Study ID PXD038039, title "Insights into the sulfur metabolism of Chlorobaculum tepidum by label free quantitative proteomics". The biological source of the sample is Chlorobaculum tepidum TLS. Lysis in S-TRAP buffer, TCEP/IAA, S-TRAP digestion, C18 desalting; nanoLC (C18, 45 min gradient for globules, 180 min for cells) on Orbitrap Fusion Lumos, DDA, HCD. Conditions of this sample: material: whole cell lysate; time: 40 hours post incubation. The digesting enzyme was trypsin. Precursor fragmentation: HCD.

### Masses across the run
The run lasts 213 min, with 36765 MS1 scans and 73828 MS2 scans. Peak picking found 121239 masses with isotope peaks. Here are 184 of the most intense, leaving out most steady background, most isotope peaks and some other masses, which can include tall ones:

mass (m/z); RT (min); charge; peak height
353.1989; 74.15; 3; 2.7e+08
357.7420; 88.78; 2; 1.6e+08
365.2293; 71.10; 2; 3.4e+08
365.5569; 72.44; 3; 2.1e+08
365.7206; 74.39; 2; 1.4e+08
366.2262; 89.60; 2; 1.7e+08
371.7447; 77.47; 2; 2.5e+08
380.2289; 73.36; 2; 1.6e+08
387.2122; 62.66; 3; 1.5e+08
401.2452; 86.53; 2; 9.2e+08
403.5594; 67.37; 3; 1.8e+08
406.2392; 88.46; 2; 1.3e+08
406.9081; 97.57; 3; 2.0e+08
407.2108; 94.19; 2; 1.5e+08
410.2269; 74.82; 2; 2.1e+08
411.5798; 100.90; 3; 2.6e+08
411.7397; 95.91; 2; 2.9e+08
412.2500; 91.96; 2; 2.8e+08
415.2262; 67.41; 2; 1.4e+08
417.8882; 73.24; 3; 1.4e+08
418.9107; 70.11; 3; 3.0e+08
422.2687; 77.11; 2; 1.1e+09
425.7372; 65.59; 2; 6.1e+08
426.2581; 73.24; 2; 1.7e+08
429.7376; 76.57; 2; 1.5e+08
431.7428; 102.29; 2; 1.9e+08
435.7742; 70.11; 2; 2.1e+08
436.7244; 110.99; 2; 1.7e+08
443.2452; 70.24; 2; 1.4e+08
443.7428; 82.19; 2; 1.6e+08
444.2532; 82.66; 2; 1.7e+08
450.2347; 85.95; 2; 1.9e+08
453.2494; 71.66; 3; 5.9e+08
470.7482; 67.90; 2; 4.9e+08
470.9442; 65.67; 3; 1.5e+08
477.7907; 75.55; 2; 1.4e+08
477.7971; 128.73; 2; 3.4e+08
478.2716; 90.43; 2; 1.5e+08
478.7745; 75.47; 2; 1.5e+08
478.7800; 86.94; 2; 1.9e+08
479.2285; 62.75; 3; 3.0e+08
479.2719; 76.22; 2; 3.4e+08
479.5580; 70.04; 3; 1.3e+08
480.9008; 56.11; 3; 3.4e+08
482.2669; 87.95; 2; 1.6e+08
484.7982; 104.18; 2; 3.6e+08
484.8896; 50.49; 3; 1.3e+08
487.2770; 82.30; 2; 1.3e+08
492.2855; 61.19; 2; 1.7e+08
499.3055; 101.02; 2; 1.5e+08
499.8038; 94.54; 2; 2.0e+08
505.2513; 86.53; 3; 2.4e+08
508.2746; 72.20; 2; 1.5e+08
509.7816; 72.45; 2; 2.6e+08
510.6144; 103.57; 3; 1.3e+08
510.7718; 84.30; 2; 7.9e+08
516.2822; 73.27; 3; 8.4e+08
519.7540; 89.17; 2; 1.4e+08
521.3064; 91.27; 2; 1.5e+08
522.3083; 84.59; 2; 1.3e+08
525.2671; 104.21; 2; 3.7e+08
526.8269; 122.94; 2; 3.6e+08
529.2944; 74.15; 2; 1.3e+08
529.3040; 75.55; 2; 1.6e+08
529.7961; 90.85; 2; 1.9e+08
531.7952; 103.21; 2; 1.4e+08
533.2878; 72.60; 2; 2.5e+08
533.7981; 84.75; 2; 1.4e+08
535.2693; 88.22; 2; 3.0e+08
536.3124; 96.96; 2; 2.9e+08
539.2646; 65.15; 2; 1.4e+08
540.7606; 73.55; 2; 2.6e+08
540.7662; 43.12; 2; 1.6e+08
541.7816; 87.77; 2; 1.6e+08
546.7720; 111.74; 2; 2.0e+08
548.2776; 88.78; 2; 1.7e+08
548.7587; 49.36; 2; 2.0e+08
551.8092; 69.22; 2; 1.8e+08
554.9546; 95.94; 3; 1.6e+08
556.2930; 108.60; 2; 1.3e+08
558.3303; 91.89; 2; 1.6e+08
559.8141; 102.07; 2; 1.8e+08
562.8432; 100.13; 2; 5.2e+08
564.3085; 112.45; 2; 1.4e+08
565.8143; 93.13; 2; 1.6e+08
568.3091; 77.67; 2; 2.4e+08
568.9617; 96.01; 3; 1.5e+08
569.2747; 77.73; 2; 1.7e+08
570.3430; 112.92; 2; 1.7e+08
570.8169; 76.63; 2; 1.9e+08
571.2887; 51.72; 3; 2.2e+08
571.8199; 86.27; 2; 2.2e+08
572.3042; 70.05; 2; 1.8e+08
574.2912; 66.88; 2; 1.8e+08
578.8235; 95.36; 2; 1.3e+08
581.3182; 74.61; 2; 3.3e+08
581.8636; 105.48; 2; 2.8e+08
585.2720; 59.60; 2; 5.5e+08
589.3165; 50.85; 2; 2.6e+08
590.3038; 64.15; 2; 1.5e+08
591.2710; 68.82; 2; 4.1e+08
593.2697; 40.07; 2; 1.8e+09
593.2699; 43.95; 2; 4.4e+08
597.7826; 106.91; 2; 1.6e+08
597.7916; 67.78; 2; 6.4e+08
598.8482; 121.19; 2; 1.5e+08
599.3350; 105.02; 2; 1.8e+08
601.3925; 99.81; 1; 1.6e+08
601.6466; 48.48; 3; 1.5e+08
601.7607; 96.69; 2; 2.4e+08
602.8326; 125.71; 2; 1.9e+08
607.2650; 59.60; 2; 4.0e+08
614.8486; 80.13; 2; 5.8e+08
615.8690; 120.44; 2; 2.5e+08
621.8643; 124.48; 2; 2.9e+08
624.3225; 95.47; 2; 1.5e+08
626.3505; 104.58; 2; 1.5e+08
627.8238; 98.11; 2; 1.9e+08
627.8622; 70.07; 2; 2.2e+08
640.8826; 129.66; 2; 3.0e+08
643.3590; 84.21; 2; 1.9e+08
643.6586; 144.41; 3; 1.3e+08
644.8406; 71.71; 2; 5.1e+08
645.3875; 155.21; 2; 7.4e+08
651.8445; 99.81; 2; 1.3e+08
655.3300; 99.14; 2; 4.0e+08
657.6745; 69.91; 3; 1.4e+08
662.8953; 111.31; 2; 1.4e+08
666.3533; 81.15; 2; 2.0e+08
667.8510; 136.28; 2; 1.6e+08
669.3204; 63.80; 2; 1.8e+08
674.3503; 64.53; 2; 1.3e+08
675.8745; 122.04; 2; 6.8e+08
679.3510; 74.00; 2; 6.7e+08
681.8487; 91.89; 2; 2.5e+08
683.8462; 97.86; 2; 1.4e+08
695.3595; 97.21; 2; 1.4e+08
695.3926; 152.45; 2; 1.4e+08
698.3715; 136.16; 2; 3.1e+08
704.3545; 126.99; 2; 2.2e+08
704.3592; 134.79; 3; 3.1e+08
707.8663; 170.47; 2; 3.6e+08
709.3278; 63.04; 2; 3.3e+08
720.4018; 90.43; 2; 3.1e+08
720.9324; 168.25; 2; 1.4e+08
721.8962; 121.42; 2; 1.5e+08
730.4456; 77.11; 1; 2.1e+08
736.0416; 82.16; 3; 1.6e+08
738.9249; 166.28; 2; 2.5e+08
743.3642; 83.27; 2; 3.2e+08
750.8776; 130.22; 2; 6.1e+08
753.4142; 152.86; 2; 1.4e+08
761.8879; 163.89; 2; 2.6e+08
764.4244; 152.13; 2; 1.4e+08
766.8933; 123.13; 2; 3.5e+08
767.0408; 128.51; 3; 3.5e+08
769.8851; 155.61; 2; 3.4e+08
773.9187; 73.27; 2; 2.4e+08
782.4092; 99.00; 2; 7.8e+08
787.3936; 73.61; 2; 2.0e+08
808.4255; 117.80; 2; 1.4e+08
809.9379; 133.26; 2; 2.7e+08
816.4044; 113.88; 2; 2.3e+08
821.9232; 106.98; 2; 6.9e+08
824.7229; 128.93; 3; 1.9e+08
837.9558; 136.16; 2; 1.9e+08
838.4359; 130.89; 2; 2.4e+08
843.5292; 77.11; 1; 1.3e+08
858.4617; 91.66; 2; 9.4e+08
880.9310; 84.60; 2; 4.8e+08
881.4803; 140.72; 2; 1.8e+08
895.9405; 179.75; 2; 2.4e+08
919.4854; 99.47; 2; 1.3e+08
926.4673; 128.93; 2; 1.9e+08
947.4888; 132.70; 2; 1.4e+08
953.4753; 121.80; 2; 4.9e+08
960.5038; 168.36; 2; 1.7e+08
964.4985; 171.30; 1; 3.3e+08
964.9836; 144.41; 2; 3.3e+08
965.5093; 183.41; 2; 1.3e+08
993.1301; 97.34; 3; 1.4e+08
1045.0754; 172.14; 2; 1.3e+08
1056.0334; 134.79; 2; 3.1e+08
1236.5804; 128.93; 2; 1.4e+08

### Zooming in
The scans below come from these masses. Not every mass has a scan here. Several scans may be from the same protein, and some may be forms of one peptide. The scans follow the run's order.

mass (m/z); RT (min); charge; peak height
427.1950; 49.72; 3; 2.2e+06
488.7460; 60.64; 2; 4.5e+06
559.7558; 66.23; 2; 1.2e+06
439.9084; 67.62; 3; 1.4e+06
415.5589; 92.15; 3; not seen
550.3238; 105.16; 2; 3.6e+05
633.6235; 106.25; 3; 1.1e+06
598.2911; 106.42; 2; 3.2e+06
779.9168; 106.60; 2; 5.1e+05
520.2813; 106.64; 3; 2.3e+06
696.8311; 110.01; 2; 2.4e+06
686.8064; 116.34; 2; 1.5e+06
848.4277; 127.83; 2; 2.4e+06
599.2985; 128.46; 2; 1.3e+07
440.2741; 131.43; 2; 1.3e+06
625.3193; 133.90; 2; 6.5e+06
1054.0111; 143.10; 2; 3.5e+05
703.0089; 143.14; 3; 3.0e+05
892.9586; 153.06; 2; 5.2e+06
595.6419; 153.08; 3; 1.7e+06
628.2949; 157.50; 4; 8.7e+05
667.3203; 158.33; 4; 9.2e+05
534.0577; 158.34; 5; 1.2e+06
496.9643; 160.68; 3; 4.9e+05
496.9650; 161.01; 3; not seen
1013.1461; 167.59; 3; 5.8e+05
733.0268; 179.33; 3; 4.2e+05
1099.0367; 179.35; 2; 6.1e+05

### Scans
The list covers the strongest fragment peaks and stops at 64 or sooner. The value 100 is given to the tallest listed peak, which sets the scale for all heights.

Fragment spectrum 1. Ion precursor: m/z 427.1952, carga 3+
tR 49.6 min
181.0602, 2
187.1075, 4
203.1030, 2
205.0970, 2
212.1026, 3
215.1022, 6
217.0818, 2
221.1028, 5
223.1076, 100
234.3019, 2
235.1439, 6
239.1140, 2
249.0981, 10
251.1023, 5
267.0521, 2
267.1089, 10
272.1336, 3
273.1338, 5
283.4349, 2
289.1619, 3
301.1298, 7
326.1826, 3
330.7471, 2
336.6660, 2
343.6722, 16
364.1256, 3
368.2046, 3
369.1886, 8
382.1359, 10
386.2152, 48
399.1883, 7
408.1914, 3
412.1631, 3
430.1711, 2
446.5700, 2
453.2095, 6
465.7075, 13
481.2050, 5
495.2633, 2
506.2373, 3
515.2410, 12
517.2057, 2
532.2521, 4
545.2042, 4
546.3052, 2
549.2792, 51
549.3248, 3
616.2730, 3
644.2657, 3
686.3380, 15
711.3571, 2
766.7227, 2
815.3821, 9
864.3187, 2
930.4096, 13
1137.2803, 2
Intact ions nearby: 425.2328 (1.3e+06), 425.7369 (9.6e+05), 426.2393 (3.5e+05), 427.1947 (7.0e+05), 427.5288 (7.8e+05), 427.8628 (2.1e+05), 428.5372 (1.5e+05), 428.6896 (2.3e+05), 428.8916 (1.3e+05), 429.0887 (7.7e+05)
Shortlist:
* SYVDEHYPNR (high)
From: Maltokinase (treS, Q8KAR7)
Assigned peaks: a(2) = 223.1076; y(4) = 549.2792; y(3) = 386.2152; y(5)++ = 343.6722; y(5) = 686.3380; y(7)++ = 465.7075; y(7) = 930.4096; y(8)++ = 515.2410; internal-DEH = 382.1359; internal-EH-H2O = 249.0981; internal-EH = 267.1089; y(6) = 815.3821; y(3)-NH3 = 369.1886; y(6)-H2O++ = 399.1883; internal-HY = 301.1298; internal-VD = 215.1022; internal-HY-CO = 273.1338; b(2) = 251.1023; internal-VDEH = 481.2050; y(4)-NH3 = 532.2521; internal-VD-CO = 187.1075; y(2) = 289.1619; y(2)-NH3 = 272.1336; internal-EHY-H2O = 412.1631; y(3)-H2O = 368.2046; y(8)-H2O++ = 506.2373; internal-DEH-H2O = 364.1256; y(6)++ = 408.1914; internal-PN = 212.1026; internal-EH-CO = 239.1140; internal-EHY = 430.1711

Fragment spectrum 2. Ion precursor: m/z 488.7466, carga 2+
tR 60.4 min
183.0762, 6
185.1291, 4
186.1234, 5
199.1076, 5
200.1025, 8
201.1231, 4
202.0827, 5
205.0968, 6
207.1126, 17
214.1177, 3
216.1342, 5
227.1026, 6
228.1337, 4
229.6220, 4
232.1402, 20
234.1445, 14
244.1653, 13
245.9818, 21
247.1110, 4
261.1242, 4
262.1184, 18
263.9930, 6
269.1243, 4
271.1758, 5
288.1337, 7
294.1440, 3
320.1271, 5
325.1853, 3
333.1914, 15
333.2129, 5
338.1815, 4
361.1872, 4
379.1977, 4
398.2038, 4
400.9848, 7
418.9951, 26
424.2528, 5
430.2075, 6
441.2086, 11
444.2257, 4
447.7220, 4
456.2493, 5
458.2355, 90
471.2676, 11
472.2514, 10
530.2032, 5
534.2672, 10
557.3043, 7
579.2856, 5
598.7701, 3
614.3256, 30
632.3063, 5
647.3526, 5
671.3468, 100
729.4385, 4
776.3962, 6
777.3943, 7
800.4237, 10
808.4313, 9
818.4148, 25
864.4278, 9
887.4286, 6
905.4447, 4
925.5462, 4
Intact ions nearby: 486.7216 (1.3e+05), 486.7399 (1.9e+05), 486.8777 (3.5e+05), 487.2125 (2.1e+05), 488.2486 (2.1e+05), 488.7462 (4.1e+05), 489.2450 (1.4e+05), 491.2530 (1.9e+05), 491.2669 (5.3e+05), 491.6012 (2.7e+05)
Shortlist:
* ASFGGVPEGR (high)
From: Type I restriction system specificity protein (hsdS-2, Q8KBA9)
Assigned peaks: y(7) = 671.3468; y(4) = 458.2355; y(6) = 614.3256; y(8) = 818.4148; y(2) = 232.1402; internal-FGG = 262.1184; y(4)-NH3 = 441.2086; y(5) = 557.3043; b(3)-H2O = 288.1337; internal-FG = 205.0968; internal-PE = 227.1026; y(9)-H2O = 887.4286; internal-PE-CO = 199.1076; y(9)-H2O++ = 444.2257; y(9) = 905.4447; internal-FGGV = 361.1872; internal-GGV = 214.1177

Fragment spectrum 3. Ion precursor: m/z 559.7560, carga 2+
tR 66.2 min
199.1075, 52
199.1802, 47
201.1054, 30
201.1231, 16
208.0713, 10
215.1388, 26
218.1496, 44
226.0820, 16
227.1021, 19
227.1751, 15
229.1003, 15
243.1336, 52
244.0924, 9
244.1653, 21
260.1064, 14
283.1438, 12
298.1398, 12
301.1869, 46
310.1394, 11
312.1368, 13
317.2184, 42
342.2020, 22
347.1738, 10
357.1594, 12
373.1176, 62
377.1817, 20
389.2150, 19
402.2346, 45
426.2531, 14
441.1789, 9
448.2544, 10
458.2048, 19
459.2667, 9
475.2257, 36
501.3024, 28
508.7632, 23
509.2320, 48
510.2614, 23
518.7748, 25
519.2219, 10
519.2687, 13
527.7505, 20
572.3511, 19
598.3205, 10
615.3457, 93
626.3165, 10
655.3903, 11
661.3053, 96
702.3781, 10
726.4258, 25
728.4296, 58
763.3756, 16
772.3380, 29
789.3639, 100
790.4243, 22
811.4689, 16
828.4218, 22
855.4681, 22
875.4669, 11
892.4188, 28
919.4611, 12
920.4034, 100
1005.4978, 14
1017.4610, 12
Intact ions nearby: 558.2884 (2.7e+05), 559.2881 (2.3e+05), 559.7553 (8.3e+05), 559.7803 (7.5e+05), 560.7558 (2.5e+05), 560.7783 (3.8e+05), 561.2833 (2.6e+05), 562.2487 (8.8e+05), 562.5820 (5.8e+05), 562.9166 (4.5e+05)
Shortlist:
* TPMQWNADR (high)
From: Maltokinase (treS, Q8KAR7)
Assigned peaks: y(7) = 920.4034; y(6) = 789.3639; y(5) = 661.3053; b(2) = 199.1075; y(8)++ = 509.2320; y(4) = 475.2257; y(6)-NH3 = 772.3380; b(4) = 458.2048; b(3)-H2O = 312.1368; internal-PMQ = 357.1594; y(8) = 1017.4610; b(4)-NH3 = 441.1789
Probably co-isolated: ENM(ox)INVTGPK, charge 2, m/z 559.78; its peaks: b(2) = 244.0924; y(2) = 244.1653; y(3) = 301.1869; y(4) = 402.2346; y(5) = 501.3024; y(6) = 615.3457; y(7) = 728.4296; y(8) = 875.4669

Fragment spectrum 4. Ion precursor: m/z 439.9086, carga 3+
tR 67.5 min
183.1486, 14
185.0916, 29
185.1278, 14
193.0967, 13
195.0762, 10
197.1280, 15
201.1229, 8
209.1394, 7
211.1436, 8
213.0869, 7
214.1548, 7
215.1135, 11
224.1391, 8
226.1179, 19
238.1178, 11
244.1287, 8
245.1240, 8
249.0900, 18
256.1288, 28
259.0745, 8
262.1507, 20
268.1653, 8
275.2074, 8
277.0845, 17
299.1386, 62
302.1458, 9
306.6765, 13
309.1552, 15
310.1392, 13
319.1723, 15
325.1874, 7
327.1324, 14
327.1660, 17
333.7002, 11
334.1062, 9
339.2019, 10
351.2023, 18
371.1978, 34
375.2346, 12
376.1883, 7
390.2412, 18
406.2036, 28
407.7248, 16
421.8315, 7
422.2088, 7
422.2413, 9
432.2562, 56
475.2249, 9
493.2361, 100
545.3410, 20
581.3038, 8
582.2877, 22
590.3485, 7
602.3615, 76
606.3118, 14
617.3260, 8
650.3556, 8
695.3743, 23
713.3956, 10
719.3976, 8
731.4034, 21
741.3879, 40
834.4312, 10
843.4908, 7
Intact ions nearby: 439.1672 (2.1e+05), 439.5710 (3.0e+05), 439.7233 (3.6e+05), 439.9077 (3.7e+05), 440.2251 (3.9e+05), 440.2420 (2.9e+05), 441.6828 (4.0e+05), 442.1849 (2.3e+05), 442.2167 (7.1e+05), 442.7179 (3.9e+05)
Shortlist:
* QLNKDLLSSSGR (high)
From: Type I restriction system specificity protein (hsdS-2, Q8KBA9)
Assigned peaks: y(5) = 493.2361; y(4) = 406.2036; b(6)-NH3 = 695.3743; b(5)-NH3 = 582.2877; y(7)-H2O++ = 351.2023; y(3) = 319.1723; y(2)-NH3 = 215.1135; y(5)-H2O++ = 238.1178; y(8) = 834.4312; y(3)-NH3 = 302.1458; y(5)-H2O = 475.2249; b(2)-H2O = 224.1391; y(7) = 719.3976; b(5)-H2O = 581.3038; a(2) = 214.1548
Probably co-isolated: M(ox)EGLGISR, charge 2, m/z 439.72; its peaks: y(2) = 262.1507; b(2) = 277.0845; b(3) = 334.1062; y(3) = 375.2346; y(4) = 432.2562; y(5) = 545.3410; y(6) = 602.3615; y(7) = 731.4034

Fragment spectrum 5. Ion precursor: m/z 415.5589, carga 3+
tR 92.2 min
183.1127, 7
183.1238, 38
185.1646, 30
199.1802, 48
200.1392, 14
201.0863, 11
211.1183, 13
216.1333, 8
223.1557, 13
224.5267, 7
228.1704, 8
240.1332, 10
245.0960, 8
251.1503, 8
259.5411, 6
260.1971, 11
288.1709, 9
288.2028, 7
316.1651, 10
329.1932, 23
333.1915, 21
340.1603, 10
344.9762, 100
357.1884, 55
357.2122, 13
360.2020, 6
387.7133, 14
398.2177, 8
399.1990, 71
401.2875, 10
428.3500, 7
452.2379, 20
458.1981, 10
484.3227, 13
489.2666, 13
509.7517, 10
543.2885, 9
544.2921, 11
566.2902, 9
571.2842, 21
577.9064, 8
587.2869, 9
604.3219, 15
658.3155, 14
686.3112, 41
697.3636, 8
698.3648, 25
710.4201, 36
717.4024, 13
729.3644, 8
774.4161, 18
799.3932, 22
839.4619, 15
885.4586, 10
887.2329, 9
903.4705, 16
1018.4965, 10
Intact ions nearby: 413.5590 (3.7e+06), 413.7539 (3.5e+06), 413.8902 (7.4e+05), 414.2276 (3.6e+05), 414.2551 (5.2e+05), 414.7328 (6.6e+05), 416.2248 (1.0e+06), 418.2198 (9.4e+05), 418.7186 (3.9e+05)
Shortlist:
* LLDGERVEWK (high)
From: Type I restriction system specificity protein (hsdS-2, Q8KBA9)
Assigned peaks: a(2) = 199.1802; y(2) = 333.1915; y(7)++ = 452.2379; y(7) = 903.4705; y(5) = 717.4024; y(8) = 1018.4965; y(2)-NH3 = 316.1651; y(7)-H2O = 885.4586; y(8)++ = 509.7517; y(4)-H2O = 543.2885; y(9)++ = 566.2902

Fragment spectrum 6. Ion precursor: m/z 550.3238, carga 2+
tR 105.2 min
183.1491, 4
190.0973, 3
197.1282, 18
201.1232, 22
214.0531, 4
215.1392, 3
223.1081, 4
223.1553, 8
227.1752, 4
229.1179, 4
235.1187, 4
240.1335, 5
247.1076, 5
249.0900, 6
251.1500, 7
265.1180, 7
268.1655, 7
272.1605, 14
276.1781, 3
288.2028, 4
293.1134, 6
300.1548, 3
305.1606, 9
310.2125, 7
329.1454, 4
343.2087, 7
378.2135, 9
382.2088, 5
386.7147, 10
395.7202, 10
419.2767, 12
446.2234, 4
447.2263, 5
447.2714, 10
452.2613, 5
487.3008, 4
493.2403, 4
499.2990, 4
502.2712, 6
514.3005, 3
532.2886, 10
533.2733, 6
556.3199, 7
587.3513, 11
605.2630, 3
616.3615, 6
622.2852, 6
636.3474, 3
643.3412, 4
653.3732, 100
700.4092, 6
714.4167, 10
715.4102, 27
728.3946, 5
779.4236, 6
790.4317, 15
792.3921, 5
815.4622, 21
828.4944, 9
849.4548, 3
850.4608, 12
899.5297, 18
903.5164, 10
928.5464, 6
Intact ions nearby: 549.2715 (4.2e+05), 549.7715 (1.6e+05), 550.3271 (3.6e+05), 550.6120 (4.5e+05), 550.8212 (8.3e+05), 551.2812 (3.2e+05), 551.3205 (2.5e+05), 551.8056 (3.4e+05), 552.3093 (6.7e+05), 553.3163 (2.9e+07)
Shortlist:
* SLAIQAEIVR (fairly high)
From: Type I restriction system specificity protein (hsdS-2, Q8KBA9)
Assigned peaks: y(6) = 715.4102; b(2) = 201.1232; y(8) = 899.5297; b(3) = 272.1605; y(5) = 587.3513; y(7) = 828.4944
Probably co-isolated: TAITSLEPLR, charge 2, m/z 550.82; its peaks: y(2) = 288.2028; y(4) = 514.3005; y(6) = 714.4167; y(7) = 815.4622; y(8) = 928.5464

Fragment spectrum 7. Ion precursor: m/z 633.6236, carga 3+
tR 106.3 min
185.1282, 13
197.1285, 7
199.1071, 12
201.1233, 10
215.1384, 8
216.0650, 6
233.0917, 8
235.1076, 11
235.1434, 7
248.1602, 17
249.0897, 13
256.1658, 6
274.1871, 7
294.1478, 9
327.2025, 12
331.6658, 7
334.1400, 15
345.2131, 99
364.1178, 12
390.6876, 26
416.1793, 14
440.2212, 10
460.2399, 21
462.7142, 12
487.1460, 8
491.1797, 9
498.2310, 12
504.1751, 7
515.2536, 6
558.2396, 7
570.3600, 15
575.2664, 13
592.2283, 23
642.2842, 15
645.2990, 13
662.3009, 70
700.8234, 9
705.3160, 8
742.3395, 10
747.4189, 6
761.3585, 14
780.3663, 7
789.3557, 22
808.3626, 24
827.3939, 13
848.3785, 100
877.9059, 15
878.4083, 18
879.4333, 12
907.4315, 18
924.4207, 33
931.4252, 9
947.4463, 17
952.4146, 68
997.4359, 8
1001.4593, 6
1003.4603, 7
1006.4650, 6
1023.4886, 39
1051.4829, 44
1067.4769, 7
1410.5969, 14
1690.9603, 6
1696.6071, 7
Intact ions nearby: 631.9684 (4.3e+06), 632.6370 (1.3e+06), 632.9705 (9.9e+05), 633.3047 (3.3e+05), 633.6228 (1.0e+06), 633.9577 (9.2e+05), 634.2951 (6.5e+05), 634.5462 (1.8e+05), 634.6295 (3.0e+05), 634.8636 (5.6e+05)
Shortlist:
* GSPERDFYVWSDDPTK (high)
From: Maltokinase (treS, Q8KAR7)
Assigned peaks: y(7) = 848.3785; y(3) = 345.2131; y(6) = 662.3009; b(8) = 952.4146; b(9) = 1051.4829; a(9) = 1023.4886; a(8) = 924.4207; internal-PERDFY = 808.3626; b(7) = 789.3557; y(4) = 460.2399; y(14)++ isotope = 878.4083; y(8) = 947.4463; y(2) = 248.1602; b(6) = 642.2842; y(14)++ = 877.9059; a(7) = 761.3585; y(7)-NH3++ = 416.1793; internal-PERDF = 645.2990; y(5) = 575.2664; y(3)-H2O = 327.2025; internal-PT = 199.1071; internal-PERD = 498.2310; internal-WSDD = 504.1751; y(5)-NH3 = 558.2396

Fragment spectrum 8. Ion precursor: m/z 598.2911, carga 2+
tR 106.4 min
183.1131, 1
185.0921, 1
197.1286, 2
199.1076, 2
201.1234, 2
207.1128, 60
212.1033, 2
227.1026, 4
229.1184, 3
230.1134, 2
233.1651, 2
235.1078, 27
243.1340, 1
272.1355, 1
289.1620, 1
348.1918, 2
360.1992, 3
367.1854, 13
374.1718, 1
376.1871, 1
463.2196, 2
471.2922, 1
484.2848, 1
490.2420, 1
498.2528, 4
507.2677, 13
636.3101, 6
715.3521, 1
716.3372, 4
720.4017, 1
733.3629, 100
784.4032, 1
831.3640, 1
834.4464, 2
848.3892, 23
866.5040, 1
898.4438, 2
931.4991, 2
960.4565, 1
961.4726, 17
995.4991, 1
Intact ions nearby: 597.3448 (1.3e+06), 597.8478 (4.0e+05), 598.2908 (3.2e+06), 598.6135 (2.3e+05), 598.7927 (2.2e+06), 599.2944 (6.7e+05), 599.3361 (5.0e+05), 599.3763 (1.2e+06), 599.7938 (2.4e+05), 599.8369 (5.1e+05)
Shortlist:
* SFIDPEFANR (high)
From: Type I restriction system specificity protein (hsdS-2, Q8KBA9)
Assigned peaks: y(6) = 733.3629; a(2) = 207.1128; b(2) = 235.1078; y(7) = 848.3892; y(8) = 961.4726; y(4) = 507.2677; y(6)++ = 367.1854; y(5) = 636.3101; internal-PE = 227.1026; y(6)-NH3 = 716.3372; internal-ID = 229.1184; y(3) = 360.1992; b(3) = 348.1918; internal-ID-CO = 201.1234; b(4) = 463.2196; internal-PE-CO = 199.1076; internal-PEF = 374.1718; y(4)-NH3 = 490.2420; y(7)-NH3 = 831.3640; y(2) = 289.1620; internal-FID = 376.1871; y(6)-H2O = 715.3521; y(2)-NH3 = 272.1355

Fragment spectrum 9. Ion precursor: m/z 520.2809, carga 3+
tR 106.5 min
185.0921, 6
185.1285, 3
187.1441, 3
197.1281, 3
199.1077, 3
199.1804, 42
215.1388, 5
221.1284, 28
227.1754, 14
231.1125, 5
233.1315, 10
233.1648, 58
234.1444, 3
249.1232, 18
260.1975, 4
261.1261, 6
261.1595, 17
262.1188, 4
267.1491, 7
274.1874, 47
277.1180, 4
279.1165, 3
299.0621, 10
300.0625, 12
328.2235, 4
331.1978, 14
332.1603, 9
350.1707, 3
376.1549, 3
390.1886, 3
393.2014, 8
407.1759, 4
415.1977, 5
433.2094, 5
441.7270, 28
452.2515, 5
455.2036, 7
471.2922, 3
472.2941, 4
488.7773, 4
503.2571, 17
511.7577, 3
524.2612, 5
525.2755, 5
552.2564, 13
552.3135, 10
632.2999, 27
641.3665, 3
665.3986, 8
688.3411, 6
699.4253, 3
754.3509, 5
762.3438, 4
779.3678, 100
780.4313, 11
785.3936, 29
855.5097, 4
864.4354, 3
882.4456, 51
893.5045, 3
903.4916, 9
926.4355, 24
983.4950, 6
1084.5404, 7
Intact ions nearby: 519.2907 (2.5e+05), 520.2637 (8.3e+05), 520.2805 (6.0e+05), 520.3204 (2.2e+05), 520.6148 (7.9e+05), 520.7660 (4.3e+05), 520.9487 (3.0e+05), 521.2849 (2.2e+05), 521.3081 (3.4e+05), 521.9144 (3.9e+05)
Shortlist:
* LLTFTTPPYGHPSK (high)
From: Type I restriction system specificity protein (hsdS-2, Q8KBA9)
Assigned peaks: y(8) = 882.4456; a(2) = 199.1804; y(7) = 785.3936; y(8)++ = 441.7270; y(3) = 331.1978; b(2) = 227.1754; internal-PPYGH = 552.2564; internal-TFT-H2O = 332.1603; y(7)++ = 393.2014; internal-PYGH = 455.2036; y(10) = 1084.5404; y(6) = 688.3411; y(9) = 983.4950; y(5) = 525.2755; internal-PPYG = 415.1977; y(8)-NH3++ = 433.2094; b(3) = 328.2235; y(8)-H2O = 864.4354; y(2) = 234.1444; internal-TFT = 350.1707
Probably co-isolated: LFFENDVR, charge 2, m/z 520.26; its peaks: b(2) = 261.1595; y(2) = 274.1874; y(4) = 503.2571; y(5) = 632.2999; y(6) = 779.3678; y(7) = 926.4355

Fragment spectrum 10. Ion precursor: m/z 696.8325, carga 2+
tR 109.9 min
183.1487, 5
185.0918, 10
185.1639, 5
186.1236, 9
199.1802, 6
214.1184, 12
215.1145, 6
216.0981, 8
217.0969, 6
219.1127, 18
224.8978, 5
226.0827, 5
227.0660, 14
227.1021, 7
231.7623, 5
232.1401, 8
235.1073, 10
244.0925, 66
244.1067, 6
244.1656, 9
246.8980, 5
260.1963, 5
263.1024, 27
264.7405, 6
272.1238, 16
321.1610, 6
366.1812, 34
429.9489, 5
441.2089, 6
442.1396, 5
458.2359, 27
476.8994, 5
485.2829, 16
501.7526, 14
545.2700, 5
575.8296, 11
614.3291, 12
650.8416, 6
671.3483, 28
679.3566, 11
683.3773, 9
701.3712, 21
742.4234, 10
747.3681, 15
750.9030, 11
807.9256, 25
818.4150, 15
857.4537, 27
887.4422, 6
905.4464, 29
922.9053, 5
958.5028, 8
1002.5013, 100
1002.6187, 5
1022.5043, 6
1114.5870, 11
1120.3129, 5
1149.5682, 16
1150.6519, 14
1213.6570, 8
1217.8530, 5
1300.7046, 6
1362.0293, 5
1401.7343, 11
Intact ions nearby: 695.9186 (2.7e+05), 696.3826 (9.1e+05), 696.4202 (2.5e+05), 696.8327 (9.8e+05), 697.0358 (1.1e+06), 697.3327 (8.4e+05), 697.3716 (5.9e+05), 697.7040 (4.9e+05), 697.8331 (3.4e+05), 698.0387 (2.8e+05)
Shortlist:
* DQFPSFGGVPEGR (high)
From: Type I restriction system specificity protein (hsdS-2, Q8KBA9)
Assigned peaks: y(10) = 1002.5013; b(2) = 244.0925; y(9) = 905.4464; y(7) = 671.3483; y(4) = 458.2359; y(11) = 1149.5682; y(8) = 818.4150; b(2)-NH3 = 227.0660; y(10)++ = 501.7526; internal-GGV = 214.1184; y(6) = 614.3291; internal-SF = 235.1073; internal-PS = 185.0918; a(2) = 216.0981; y(2) = 232.1401; internal-PE = 227.1021; y(4)-NH3 = 441.2089; internal-SF-H2O = 217.0969; y(2)-NH3 = 215.1145; y(9)-H2O = 887.4422; internal-PSFGGV = 545.2700; b(2)-H2O = 226.0827
Probably co-isolated: FDLVNVTSVEKDKEPNVR, charge 3, m/z 697.04; its peaks: b(2) = 263.1024; y(4) = 485.2829; y(6) = 742.4234; y(9) = 1114.5870; y(10) = 1213.6570; y(12) = 1401.7343

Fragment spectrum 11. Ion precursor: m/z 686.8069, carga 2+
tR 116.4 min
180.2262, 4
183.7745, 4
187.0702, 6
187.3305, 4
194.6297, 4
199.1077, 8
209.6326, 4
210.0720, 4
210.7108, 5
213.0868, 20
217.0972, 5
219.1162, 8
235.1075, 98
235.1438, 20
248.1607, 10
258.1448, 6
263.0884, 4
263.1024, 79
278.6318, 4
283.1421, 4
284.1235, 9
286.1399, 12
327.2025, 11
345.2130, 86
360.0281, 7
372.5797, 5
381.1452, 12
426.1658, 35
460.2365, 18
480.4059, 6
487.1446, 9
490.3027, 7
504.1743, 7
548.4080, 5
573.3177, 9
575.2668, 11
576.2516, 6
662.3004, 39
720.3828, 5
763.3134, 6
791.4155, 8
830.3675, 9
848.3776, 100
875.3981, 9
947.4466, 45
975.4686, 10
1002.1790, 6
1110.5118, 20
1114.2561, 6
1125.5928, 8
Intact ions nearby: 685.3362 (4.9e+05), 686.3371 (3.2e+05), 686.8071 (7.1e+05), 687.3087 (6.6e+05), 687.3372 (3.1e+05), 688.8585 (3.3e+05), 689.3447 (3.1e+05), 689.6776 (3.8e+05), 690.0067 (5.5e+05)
Compared with scan 7, the neutral mass is about 526.25 Da lighter. Recurring here: that scan's y(2), y(3), y(4), y(5), y(6), y(7) and y(8). Moved by the same mass: scan 7's b(7) to 263.1024 (b(2) here), b(8) to 426.1658 (b(3) here).
Shortlist:
* DFYVWSDDPTK (high)
From: Maltokinase (treS, Q8KAR7)
Assigned peaks: y(7) = 848.3776; a(2) = 235.1075; y(3) = 345.2130; b(2) = 263.1024; y(8) = 947.4466; y(6) = 662.3004; b(3) = 426.1658; y(9) = 1110.5118; internal-DP = 213.0868; y(4) = 460.2365; y(5) = 575.2668; y(3)-H2O = 327.2025; y(2) = 248.1607; y(7)-H2O = 830.3675; internal-PT = 199.1077; internal-WSDD = 504.1743

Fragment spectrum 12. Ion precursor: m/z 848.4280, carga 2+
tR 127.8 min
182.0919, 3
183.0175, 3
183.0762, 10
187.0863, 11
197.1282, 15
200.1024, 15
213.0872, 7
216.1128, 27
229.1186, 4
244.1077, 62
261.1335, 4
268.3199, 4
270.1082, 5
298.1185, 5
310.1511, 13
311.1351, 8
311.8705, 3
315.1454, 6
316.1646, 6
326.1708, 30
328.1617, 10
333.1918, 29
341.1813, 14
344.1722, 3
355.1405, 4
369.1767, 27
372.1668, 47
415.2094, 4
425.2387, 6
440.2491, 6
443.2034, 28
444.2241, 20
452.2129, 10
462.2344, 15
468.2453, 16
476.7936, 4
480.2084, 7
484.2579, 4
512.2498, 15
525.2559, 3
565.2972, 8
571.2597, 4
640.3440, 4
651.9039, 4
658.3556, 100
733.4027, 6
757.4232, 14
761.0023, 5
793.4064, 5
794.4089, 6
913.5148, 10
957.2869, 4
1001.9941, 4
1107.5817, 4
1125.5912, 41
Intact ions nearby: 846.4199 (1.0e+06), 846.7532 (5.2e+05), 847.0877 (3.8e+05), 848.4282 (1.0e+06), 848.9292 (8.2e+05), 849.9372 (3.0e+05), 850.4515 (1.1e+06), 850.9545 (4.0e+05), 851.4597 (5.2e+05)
Shortlist:
* GWQAQPDGVVPVEWK (high)
From: Type I restriction system specificity protein (hsdS-2, Q8KBA9)
Assigned peaks: y(5) = 658.3556; b(2) = 244.1077; b(3) = 372.1668; y(10) = 1125.5912; internal-PVE = 326.1708; y(2) = 333.1918; b(4) = 443.2034; a(2) = 216.1128; internal-PDGV = 369.1767; y(3)-H2O = 444.2241; internal-PDGVV = 468.2453; internal-QA = 200.1024; internal-PVEW = 512.2498; internal-VP = 197.1282; y(3) = 462.2344; y(6) = 757.4232; y(8) = 913.5148; internal-QAQ = 328.1617; internal-PDGVVP = 565.2972; internal-PD = 213.0872; internal-VPVE = 425.2387; y(2)-NH3 = 316.1646; internal-WQ = 315.1454; internal-PDG = 270.1082; b(3)-NH3 = 355.1405; a(4) = 415.2094; y(10)-H2O = 1107.5817; y(5)-H2O = 640.3440; internal-VE = 229.1186; b(5) = 571.2597; a(3) = 344.1722

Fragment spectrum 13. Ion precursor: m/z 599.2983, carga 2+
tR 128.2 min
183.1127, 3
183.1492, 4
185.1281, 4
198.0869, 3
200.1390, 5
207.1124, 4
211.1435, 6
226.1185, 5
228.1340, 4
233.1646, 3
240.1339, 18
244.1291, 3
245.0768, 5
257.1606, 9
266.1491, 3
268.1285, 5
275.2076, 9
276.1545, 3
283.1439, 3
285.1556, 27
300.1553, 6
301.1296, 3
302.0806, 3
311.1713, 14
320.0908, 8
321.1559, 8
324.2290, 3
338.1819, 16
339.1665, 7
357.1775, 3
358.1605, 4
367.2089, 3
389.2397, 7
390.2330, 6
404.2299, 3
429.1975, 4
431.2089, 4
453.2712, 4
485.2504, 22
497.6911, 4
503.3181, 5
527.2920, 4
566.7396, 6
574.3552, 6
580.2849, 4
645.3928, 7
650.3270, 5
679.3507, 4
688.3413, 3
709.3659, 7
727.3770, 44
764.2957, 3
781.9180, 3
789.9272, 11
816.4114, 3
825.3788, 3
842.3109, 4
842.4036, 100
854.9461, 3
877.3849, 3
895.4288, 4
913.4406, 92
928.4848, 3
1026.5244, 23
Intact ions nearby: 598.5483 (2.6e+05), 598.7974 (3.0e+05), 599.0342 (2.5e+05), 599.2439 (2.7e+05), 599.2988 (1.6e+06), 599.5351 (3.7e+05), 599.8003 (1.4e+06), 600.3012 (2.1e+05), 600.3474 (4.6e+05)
Shortlist:
* GNLADELFYR (high)
From: Maltokinase (treS, Q8KAR7)
Assigned peaks: y(6) = 842.4036; y(7) = 913.4406; y(5) = 727.3770; b(3) = 285.1556; y(8) = 1026.5244; y(3) = 485.2504; y(2) = 338.1819; a(3) = 257.1606; y(2)-NH3 = 321.1559; b(4)-NH3 = 339.1665; y(5)-H2O = 709.3659; internal-LAD = 300.1553; b(3)-NH3 = 268.1285; internal-NL-CO = 200.1390; internal-DE = 245.0768; internal-LADE = 429.1975; internal-NL = 228.1340; internal-DEL = 358.1605; y(7)-H2O = 895.4288; internal-LA = 185.1281; y(6)-NH3 = 825.3788

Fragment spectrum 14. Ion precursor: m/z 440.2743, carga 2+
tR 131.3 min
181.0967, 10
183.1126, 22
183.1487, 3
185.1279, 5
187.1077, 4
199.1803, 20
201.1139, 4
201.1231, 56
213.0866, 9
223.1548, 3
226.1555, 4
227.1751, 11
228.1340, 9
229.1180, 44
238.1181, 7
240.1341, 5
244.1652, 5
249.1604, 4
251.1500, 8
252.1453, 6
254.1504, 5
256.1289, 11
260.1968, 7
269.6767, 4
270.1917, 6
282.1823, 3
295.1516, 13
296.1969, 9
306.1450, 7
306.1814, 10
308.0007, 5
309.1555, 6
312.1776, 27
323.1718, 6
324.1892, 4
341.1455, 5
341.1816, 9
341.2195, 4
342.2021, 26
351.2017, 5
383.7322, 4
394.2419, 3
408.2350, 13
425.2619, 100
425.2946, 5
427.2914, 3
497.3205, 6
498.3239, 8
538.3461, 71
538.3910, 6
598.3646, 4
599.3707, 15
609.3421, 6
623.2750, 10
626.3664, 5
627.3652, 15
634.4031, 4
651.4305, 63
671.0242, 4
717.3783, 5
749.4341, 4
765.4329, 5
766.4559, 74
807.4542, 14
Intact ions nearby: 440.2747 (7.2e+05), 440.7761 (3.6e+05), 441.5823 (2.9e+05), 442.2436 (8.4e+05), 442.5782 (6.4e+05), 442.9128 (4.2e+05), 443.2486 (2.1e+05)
Shortlist:
* LDLILHR (high)
From: Maltokinase (treS, Q8KAR7)
Assigned peaks: y(3) = 425.2619; y(6) = 766.4559; y(4) = 538.3461; y(5) = 651.4305; a(2) = 201.1231; b(2) = 229.1180; y(2) = 312.1776; b(3) = 342.2021; internal-LI-CO = 199.1803; y(2)-NH3 = 295.1516; y(3)-NH3 = 408.2350; internal-LI = 227.1751; internal-LH = 251.1500; y(4)++ = 269.6767; y(5)-NH3 = 634.4031; y(6)++ = 383.7322; y(6)-NH3 = 749.4341; b(3)-H2O = 324.1892; internal-LH-CO = 223.1548

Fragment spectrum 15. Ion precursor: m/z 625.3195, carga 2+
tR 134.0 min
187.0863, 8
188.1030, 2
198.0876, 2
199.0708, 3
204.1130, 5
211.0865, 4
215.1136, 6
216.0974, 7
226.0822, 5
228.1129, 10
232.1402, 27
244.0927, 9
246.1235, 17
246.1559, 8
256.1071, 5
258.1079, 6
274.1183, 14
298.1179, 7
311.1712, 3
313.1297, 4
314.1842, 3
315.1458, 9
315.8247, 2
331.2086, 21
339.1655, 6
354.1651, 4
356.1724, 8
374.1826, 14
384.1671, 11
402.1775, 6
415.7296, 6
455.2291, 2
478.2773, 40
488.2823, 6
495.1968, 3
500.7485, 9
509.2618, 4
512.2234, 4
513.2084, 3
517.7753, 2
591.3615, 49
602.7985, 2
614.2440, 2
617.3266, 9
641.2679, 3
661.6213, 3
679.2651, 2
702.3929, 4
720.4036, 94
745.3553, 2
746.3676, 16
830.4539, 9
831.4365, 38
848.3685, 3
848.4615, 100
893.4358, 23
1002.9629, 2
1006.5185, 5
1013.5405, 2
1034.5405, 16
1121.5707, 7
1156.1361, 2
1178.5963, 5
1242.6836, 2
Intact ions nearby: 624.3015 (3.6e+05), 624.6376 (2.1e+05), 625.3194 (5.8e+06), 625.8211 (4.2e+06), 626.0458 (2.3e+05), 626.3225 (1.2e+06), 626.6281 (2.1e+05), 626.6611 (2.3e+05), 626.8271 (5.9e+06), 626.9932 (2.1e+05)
Shortlist:
* AGSWQELFVGR (high)
From: Maltokinase (treS, Q8KAR7)
Assigned peaks: y(7) = 848.4615; y(6) = 720.4036; y(5) = 591.3615; y(4) = 478.2773; y(7)-NH3 = 831.4365; y(2) = 232.1402; y(3) = 331.2086; internal-SW-CO = 246.1235; y(8) = 1034.5405; a(4) = 374.1826; internal-SW = 274.1183; b(4)-H2O = 384.1671; internal-WQ = 315.1458; y(7)-H2O = 830.4539; b(3) = 216.0974; y(9) = 1121.5707; y(2)-NH3 = 215.1136; internal-QE = 258.1079; b(4) = 402.1775; y(7)-H2O++ = 415.7296; internal-SW-H2O = 256.1071; y(10) = 1178.5963; y(8)-NH3++ = 509.2618; y(6)-H2O = 702.3929; b(5)-H2O = 512.2234; b(5)-NH3 = 513.2084; b(6)-H2O = 641.2679; y(3)-NH3 = 314.1842; b(3)-H2O = 198.0876; a(3) = 188.1030; y(8)++ = 517.7753

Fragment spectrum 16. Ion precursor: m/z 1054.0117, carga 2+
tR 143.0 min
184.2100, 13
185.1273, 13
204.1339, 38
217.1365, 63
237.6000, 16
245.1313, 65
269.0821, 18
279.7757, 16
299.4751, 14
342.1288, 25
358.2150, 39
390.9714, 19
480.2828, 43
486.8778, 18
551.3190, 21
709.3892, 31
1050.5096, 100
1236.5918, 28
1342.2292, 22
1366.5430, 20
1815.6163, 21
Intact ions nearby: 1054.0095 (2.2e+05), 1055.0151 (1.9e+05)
Shortlist:
* MLLAEANQWPEDSAAYLGK (fairly high)
From: Maltokinase (treS, Q8KAR7)
Assigned peaks: y(10) = 1050.5096; b(2) = 245.1313; a(2) = 217.1365; y(4) = 480.2828; b(3) = 358.2150; y(2) = 204.1339; y(7) = 709.3892; y(11) = 1236.5918; internal-PED = 342.1288; y(5) = 551.3190; internal-LA = 185.1273

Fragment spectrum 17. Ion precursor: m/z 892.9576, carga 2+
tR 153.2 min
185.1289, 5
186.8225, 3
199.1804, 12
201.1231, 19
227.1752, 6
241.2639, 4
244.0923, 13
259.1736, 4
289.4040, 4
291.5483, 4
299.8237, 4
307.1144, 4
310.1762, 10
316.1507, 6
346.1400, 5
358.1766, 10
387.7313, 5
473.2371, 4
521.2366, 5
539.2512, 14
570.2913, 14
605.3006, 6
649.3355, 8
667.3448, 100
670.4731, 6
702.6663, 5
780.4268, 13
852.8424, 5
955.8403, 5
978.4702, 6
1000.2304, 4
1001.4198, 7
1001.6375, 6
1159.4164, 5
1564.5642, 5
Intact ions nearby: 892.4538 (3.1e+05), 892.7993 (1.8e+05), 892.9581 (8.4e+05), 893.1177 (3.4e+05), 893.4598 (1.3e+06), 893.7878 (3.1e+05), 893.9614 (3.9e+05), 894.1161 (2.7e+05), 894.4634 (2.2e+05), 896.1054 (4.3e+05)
Shortlist:
* SLDQFETAILPPYYK (high)
From: Maltokinase (treS, Q8KAR7)
Assigned peaks: y(5) = 667.3448; b(2) = 201.1231; y(4) = 570.2913; internal-DQ = 244.0923; y(6) = 780.4268; internal-IL-CO = 199.1804; internal-PPY = 358.1766; y(2) = 310.1762; b(3) = 316.1507; internal-IL = 227.1752; internal-PPYY = 521.2366; internal-AI = 185.1289; y(3) = 473.2371

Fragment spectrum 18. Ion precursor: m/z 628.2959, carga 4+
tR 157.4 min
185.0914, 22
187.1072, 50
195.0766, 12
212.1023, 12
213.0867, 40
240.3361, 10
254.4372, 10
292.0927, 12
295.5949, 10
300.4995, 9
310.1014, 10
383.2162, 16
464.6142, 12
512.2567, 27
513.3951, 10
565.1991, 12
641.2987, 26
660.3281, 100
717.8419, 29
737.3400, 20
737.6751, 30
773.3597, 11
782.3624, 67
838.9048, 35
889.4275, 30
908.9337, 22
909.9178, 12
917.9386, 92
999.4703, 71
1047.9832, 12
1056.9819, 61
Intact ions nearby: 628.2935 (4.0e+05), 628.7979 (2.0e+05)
Shortlist:
* SVNPDYGTIEDFRDFLEEAHR (high)
From: Maltokinase (treS, Q8KAR7)
Assigned peaks: y(10)++ = 660.3281; y(15)++ = 917.9386; y(16)++ = 999.4703; y(12)++ = 782.3624; y(17)++ = 1056.9819; b(2) = 187.1072; internal-PD = 213.0867; y(13)++ = 838.9048; y(18)+++ isotope = 737.6751; y(14)++ = 889.4275; y(11)++ = 717.8419; y(4) = 512.2567; y(5) = 641.2987; internal-PD-CO = 185.0914; y(15)-H2O++ = 908.9337; y(18)+++ = 737.3400; y(3) = 383.2162; y(17)-H2O++ = 1047.9832; internal-NP = 212.1023; y(12)-H2O++ = 773.3597

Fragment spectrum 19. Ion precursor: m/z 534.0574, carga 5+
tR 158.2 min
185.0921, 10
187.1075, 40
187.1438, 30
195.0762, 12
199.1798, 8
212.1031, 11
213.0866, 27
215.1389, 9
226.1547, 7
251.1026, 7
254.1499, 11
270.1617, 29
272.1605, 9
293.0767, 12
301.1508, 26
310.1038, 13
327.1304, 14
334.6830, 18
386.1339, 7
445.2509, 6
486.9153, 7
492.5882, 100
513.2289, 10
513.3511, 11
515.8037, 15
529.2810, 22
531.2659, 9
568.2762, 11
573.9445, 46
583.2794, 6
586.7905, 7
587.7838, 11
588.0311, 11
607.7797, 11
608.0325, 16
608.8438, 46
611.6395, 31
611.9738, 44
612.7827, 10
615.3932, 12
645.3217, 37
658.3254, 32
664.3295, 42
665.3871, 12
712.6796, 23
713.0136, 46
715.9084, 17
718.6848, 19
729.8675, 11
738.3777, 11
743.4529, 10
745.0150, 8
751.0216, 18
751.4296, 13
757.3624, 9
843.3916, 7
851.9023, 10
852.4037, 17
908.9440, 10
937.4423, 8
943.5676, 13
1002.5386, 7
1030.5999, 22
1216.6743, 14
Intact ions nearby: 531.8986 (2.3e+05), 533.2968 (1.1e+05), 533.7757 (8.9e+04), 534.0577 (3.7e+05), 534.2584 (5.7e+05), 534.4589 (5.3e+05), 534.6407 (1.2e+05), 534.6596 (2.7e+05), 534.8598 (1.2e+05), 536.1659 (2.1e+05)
Shortlist:
* SVNPDYGTIEDFRDFLEEAHRR (high)
From: Maltokinase (treS, Q8KAR7)
Assigned peaks: y(11)+++ = 492.5882; y(13)+++ = 573.9445; y(14)+++ isotope = 611.9738; y(16)+++ = 664.3295; b(2) = 187.1075; y(15)+++ = 645.3217; y(14)+++ = 611.6395; y(4)++ = 270.1617; b(3) = 301.1508; y(8)++ = 529.2810; y(17)+++ = 718.6848; y(5)++ = 334.6830; y(13)-NH3++ isotope = 852.4037; internal-NPD = 327.1304; y(11)-NH3++ = 729.8675; y(11)++ = 738.3777; y(13)-NH3++ = 851.9023; b(5) = 513.2289; y(9)++ = 586.7905
Probably co-isolated: VATLWSSLQQALRK, charge 3, m/z 534.31; its peaks: b(3) = 272.1605; y(5) = 615.3932; y(6) = 743.4529; y(8) = 943.5676; y(9) = 1030.5999; y(10) = 1216.6743

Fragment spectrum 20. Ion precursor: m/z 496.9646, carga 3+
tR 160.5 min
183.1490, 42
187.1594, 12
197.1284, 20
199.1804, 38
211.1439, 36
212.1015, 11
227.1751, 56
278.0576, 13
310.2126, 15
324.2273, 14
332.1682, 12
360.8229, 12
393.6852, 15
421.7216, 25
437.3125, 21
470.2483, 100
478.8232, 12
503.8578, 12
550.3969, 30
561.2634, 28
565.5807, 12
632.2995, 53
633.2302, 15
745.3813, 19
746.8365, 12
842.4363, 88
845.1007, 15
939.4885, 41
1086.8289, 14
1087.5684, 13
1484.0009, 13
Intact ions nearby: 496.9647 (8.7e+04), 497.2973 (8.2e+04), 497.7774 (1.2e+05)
Shortlist:
* ILIPIPPLAEQER (high)
From: Type I restriction system specificity protein (hsdS-2, Q8KBA9)
Assigned peaks: y(8)++ = 470.2483; y(7) = 842.4363; b(2) = 227.1751; y(5) = 632.2995; internal-IP-CO = 183.1490; y(8) = 939.4885; a(2) = 199.1804; internal-IP = 211.1439; b(5) = 550.3969; y(4) = 561.2634; y(7)++ = 421.7216; b(4) = 437.3125; y(6) = 745.3813; internal-LIP = 324.2273

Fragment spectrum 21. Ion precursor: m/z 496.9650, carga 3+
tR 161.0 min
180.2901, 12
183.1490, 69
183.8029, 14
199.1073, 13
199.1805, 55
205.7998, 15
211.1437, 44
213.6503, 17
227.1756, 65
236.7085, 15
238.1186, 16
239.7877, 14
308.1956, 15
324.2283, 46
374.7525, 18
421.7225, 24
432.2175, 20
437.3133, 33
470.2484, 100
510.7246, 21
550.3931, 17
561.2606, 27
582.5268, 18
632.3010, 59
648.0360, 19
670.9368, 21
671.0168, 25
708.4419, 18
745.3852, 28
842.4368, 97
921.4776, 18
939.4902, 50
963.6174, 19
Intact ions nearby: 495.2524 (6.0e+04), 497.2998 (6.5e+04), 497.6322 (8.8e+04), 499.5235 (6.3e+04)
The same precursor as scan 20. The peaks in common include that scan's b(5), y(4), y(5), y(6), y(7), y(7)++, y(8) and y(8)++.
Shortlist:
* ILIPIPPLAEQER (high)
From: Type I restriction system specificity protein (hsdS-2, Q8KBA9)
Assigned peaks: y(8)++ = 470.2484; y(7) = 842.4368; internal-IP-CO = 183.1490; b(2) = 227.1756; y(5) = 632.3010; a(2) = 199.1805; y(8) = 939.4902; internal-LIP = 324.2283; internal-IP = 211.1437; b(4) = 437.3133; y(6) = 745.3852; y(4) = 561.2606; y(7)++ = 421.7225; y(3) = 432.2175; y(8)-H2O = 921.4776; b(5) = 550.3931; internal-PIP = 308.1956

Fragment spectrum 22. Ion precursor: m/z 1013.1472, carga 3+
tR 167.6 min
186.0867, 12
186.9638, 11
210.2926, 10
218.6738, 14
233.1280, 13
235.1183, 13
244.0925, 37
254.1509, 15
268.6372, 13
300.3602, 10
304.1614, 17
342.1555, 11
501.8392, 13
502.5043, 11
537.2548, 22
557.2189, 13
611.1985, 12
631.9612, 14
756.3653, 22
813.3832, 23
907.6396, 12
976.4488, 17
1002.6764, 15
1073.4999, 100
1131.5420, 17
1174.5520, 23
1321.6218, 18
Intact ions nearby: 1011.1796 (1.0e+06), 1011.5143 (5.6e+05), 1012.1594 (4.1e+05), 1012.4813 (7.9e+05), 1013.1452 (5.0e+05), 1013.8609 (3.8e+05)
Shortlist:
* GGELFSLFGHPSEGGELFTPYGHSVEER with an M+2 precursor (fairly high)
From: Type I restriction system specificity protein (hsdS-2, Q8KBA9)
Assigned peaks: y(9) = 1073.4999; b(3) = 244.0925; y(10) = 1174.5520; y(7) = 813.3832; y(9)++ = 537.2548; y(6) = 756.3653; y(11) = 1321.6218; y(2) = 304.1614; y(8) = 976.4488; b(22)-H2O++ = 1131.5420; internal-PSEGGE = 557.2189; internal-HP = 235.1183; internal-FGH = 342.1555

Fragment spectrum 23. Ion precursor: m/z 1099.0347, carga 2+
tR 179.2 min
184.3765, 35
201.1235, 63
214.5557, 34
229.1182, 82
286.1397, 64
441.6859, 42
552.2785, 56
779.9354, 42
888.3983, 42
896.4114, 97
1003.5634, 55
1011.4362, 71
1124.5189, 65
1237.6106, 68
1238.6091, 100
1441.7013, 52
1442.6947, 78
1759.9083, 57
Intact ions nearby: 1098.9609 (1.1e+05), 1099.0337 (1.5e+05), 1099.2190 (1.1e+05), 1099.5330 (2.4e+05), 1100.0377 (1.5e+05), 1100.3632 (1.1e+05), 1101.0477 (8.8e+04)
Shortlist:
* VELDGLEGFLIDASADETFR (fairly high)
From: Maltokinase (treS, Q8KAR7)
Assigned peaks: y(11) isotope = 1238.6091; y(8) = 896.4114; b(2) = 229.1182; y(13) isotope = 1442.6947; y(9) = 1011.4362; y(11) = 1237.6106; y(10) = 1124.5189; internal-LDG = 286.1397; a(2) = 201.1235; y(4) = 552.2785; y(13) = 1441.7013

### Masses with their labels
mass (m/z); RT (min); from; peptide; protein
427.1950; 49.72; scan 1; SYVDEHYPNR; treS
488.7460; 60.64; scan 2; ASFGGVPEGR; hsdS-2
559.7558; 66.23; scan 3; TPMQWNADR; treS
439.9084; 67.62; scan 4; QLNKDLLSSSGR; hsdS-2
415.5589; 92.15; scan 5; LLDGERVEWK; hsdS-2
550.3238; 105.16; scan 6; SLAIQAEIVR; hsdS-2
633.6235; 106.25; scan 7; GSPERDFYVWSDDPTK; treS
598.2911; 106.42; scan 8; SFIDPEFANR; hsdS-2
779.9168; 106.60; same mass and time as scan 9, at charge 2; LLTFTTPPYGHPSK; hsdS-2
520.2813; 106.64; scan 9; LLTFTTPPYGHPSK; hsdS-2
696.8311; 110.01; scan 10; DQFPSFGGVPEGR; hsdS-2
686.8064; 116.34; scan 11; DFYVWSDDPTK; treS
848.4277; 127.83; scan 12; GWQAQPDGVVPVEWK; hsdS-2
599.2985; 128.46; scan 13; GNLADELFYR; treS
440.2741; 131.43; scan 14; LDLILHR; treS
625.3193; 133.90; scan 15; AGSWQELFVGR; treS
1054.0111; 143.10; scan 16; MLLAEANQWPEDSAAYLGK; treS
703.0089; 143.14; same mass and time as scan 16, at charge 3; MLLAEANQWPEDSAAYLGK; treS
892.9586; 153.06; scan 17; SLDQFETAILPPYYK; treS
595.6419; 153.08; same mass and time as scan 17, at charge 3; SLDQFETAILPPYYK; treS
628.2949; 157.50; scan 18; SVNPDYGTIEDFRDFLEEAHR; treS
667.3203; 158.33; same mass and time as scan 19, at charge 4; SVNPDYGTIEDFRDFLEEAHRR; treS
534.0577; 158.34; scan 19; SVNPDYGTIEDFRDFLEEAHRR; treS
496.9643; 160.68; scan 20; ILIPIPPLAEQER; hsdS-2
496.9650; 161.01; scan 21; ILIPIPPLAEQER; hsdS-2
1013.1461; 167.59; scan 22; GGELFSLFGHPSEGGELFTPYGHSVEER with an M+2 precursor; hsdS-2
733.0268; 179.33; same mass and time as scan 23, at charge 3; VELDGLEGFLIDASADETFR; treS
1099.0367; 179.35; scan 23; VELDGLEGFLIDASADETFR; treS

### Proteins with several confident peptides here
- Scans 1, 3, 7, 11, 13, 14, 15, 16, 17, 18, 19 and 23: 12 peptides of Maltokinase (treS, Q8KAR7). These scans cover residues 81-102, 131-146, 240-268, 404-412, 571-596, 654-663, 669-688 and 692-698 of its 1108 residues.
- Scans 2, 4, 5, 6, 8, 9, 10, 12, 20, 21 and 22: 10 peptides of Type I restriction system specificity protein (hsdS-2, Q8KBA9). These scans cover residues 10-19, 32-43, 151-160, 190-231, 240-254, 299-308, 392-404 and 447-469 of its 474 residues.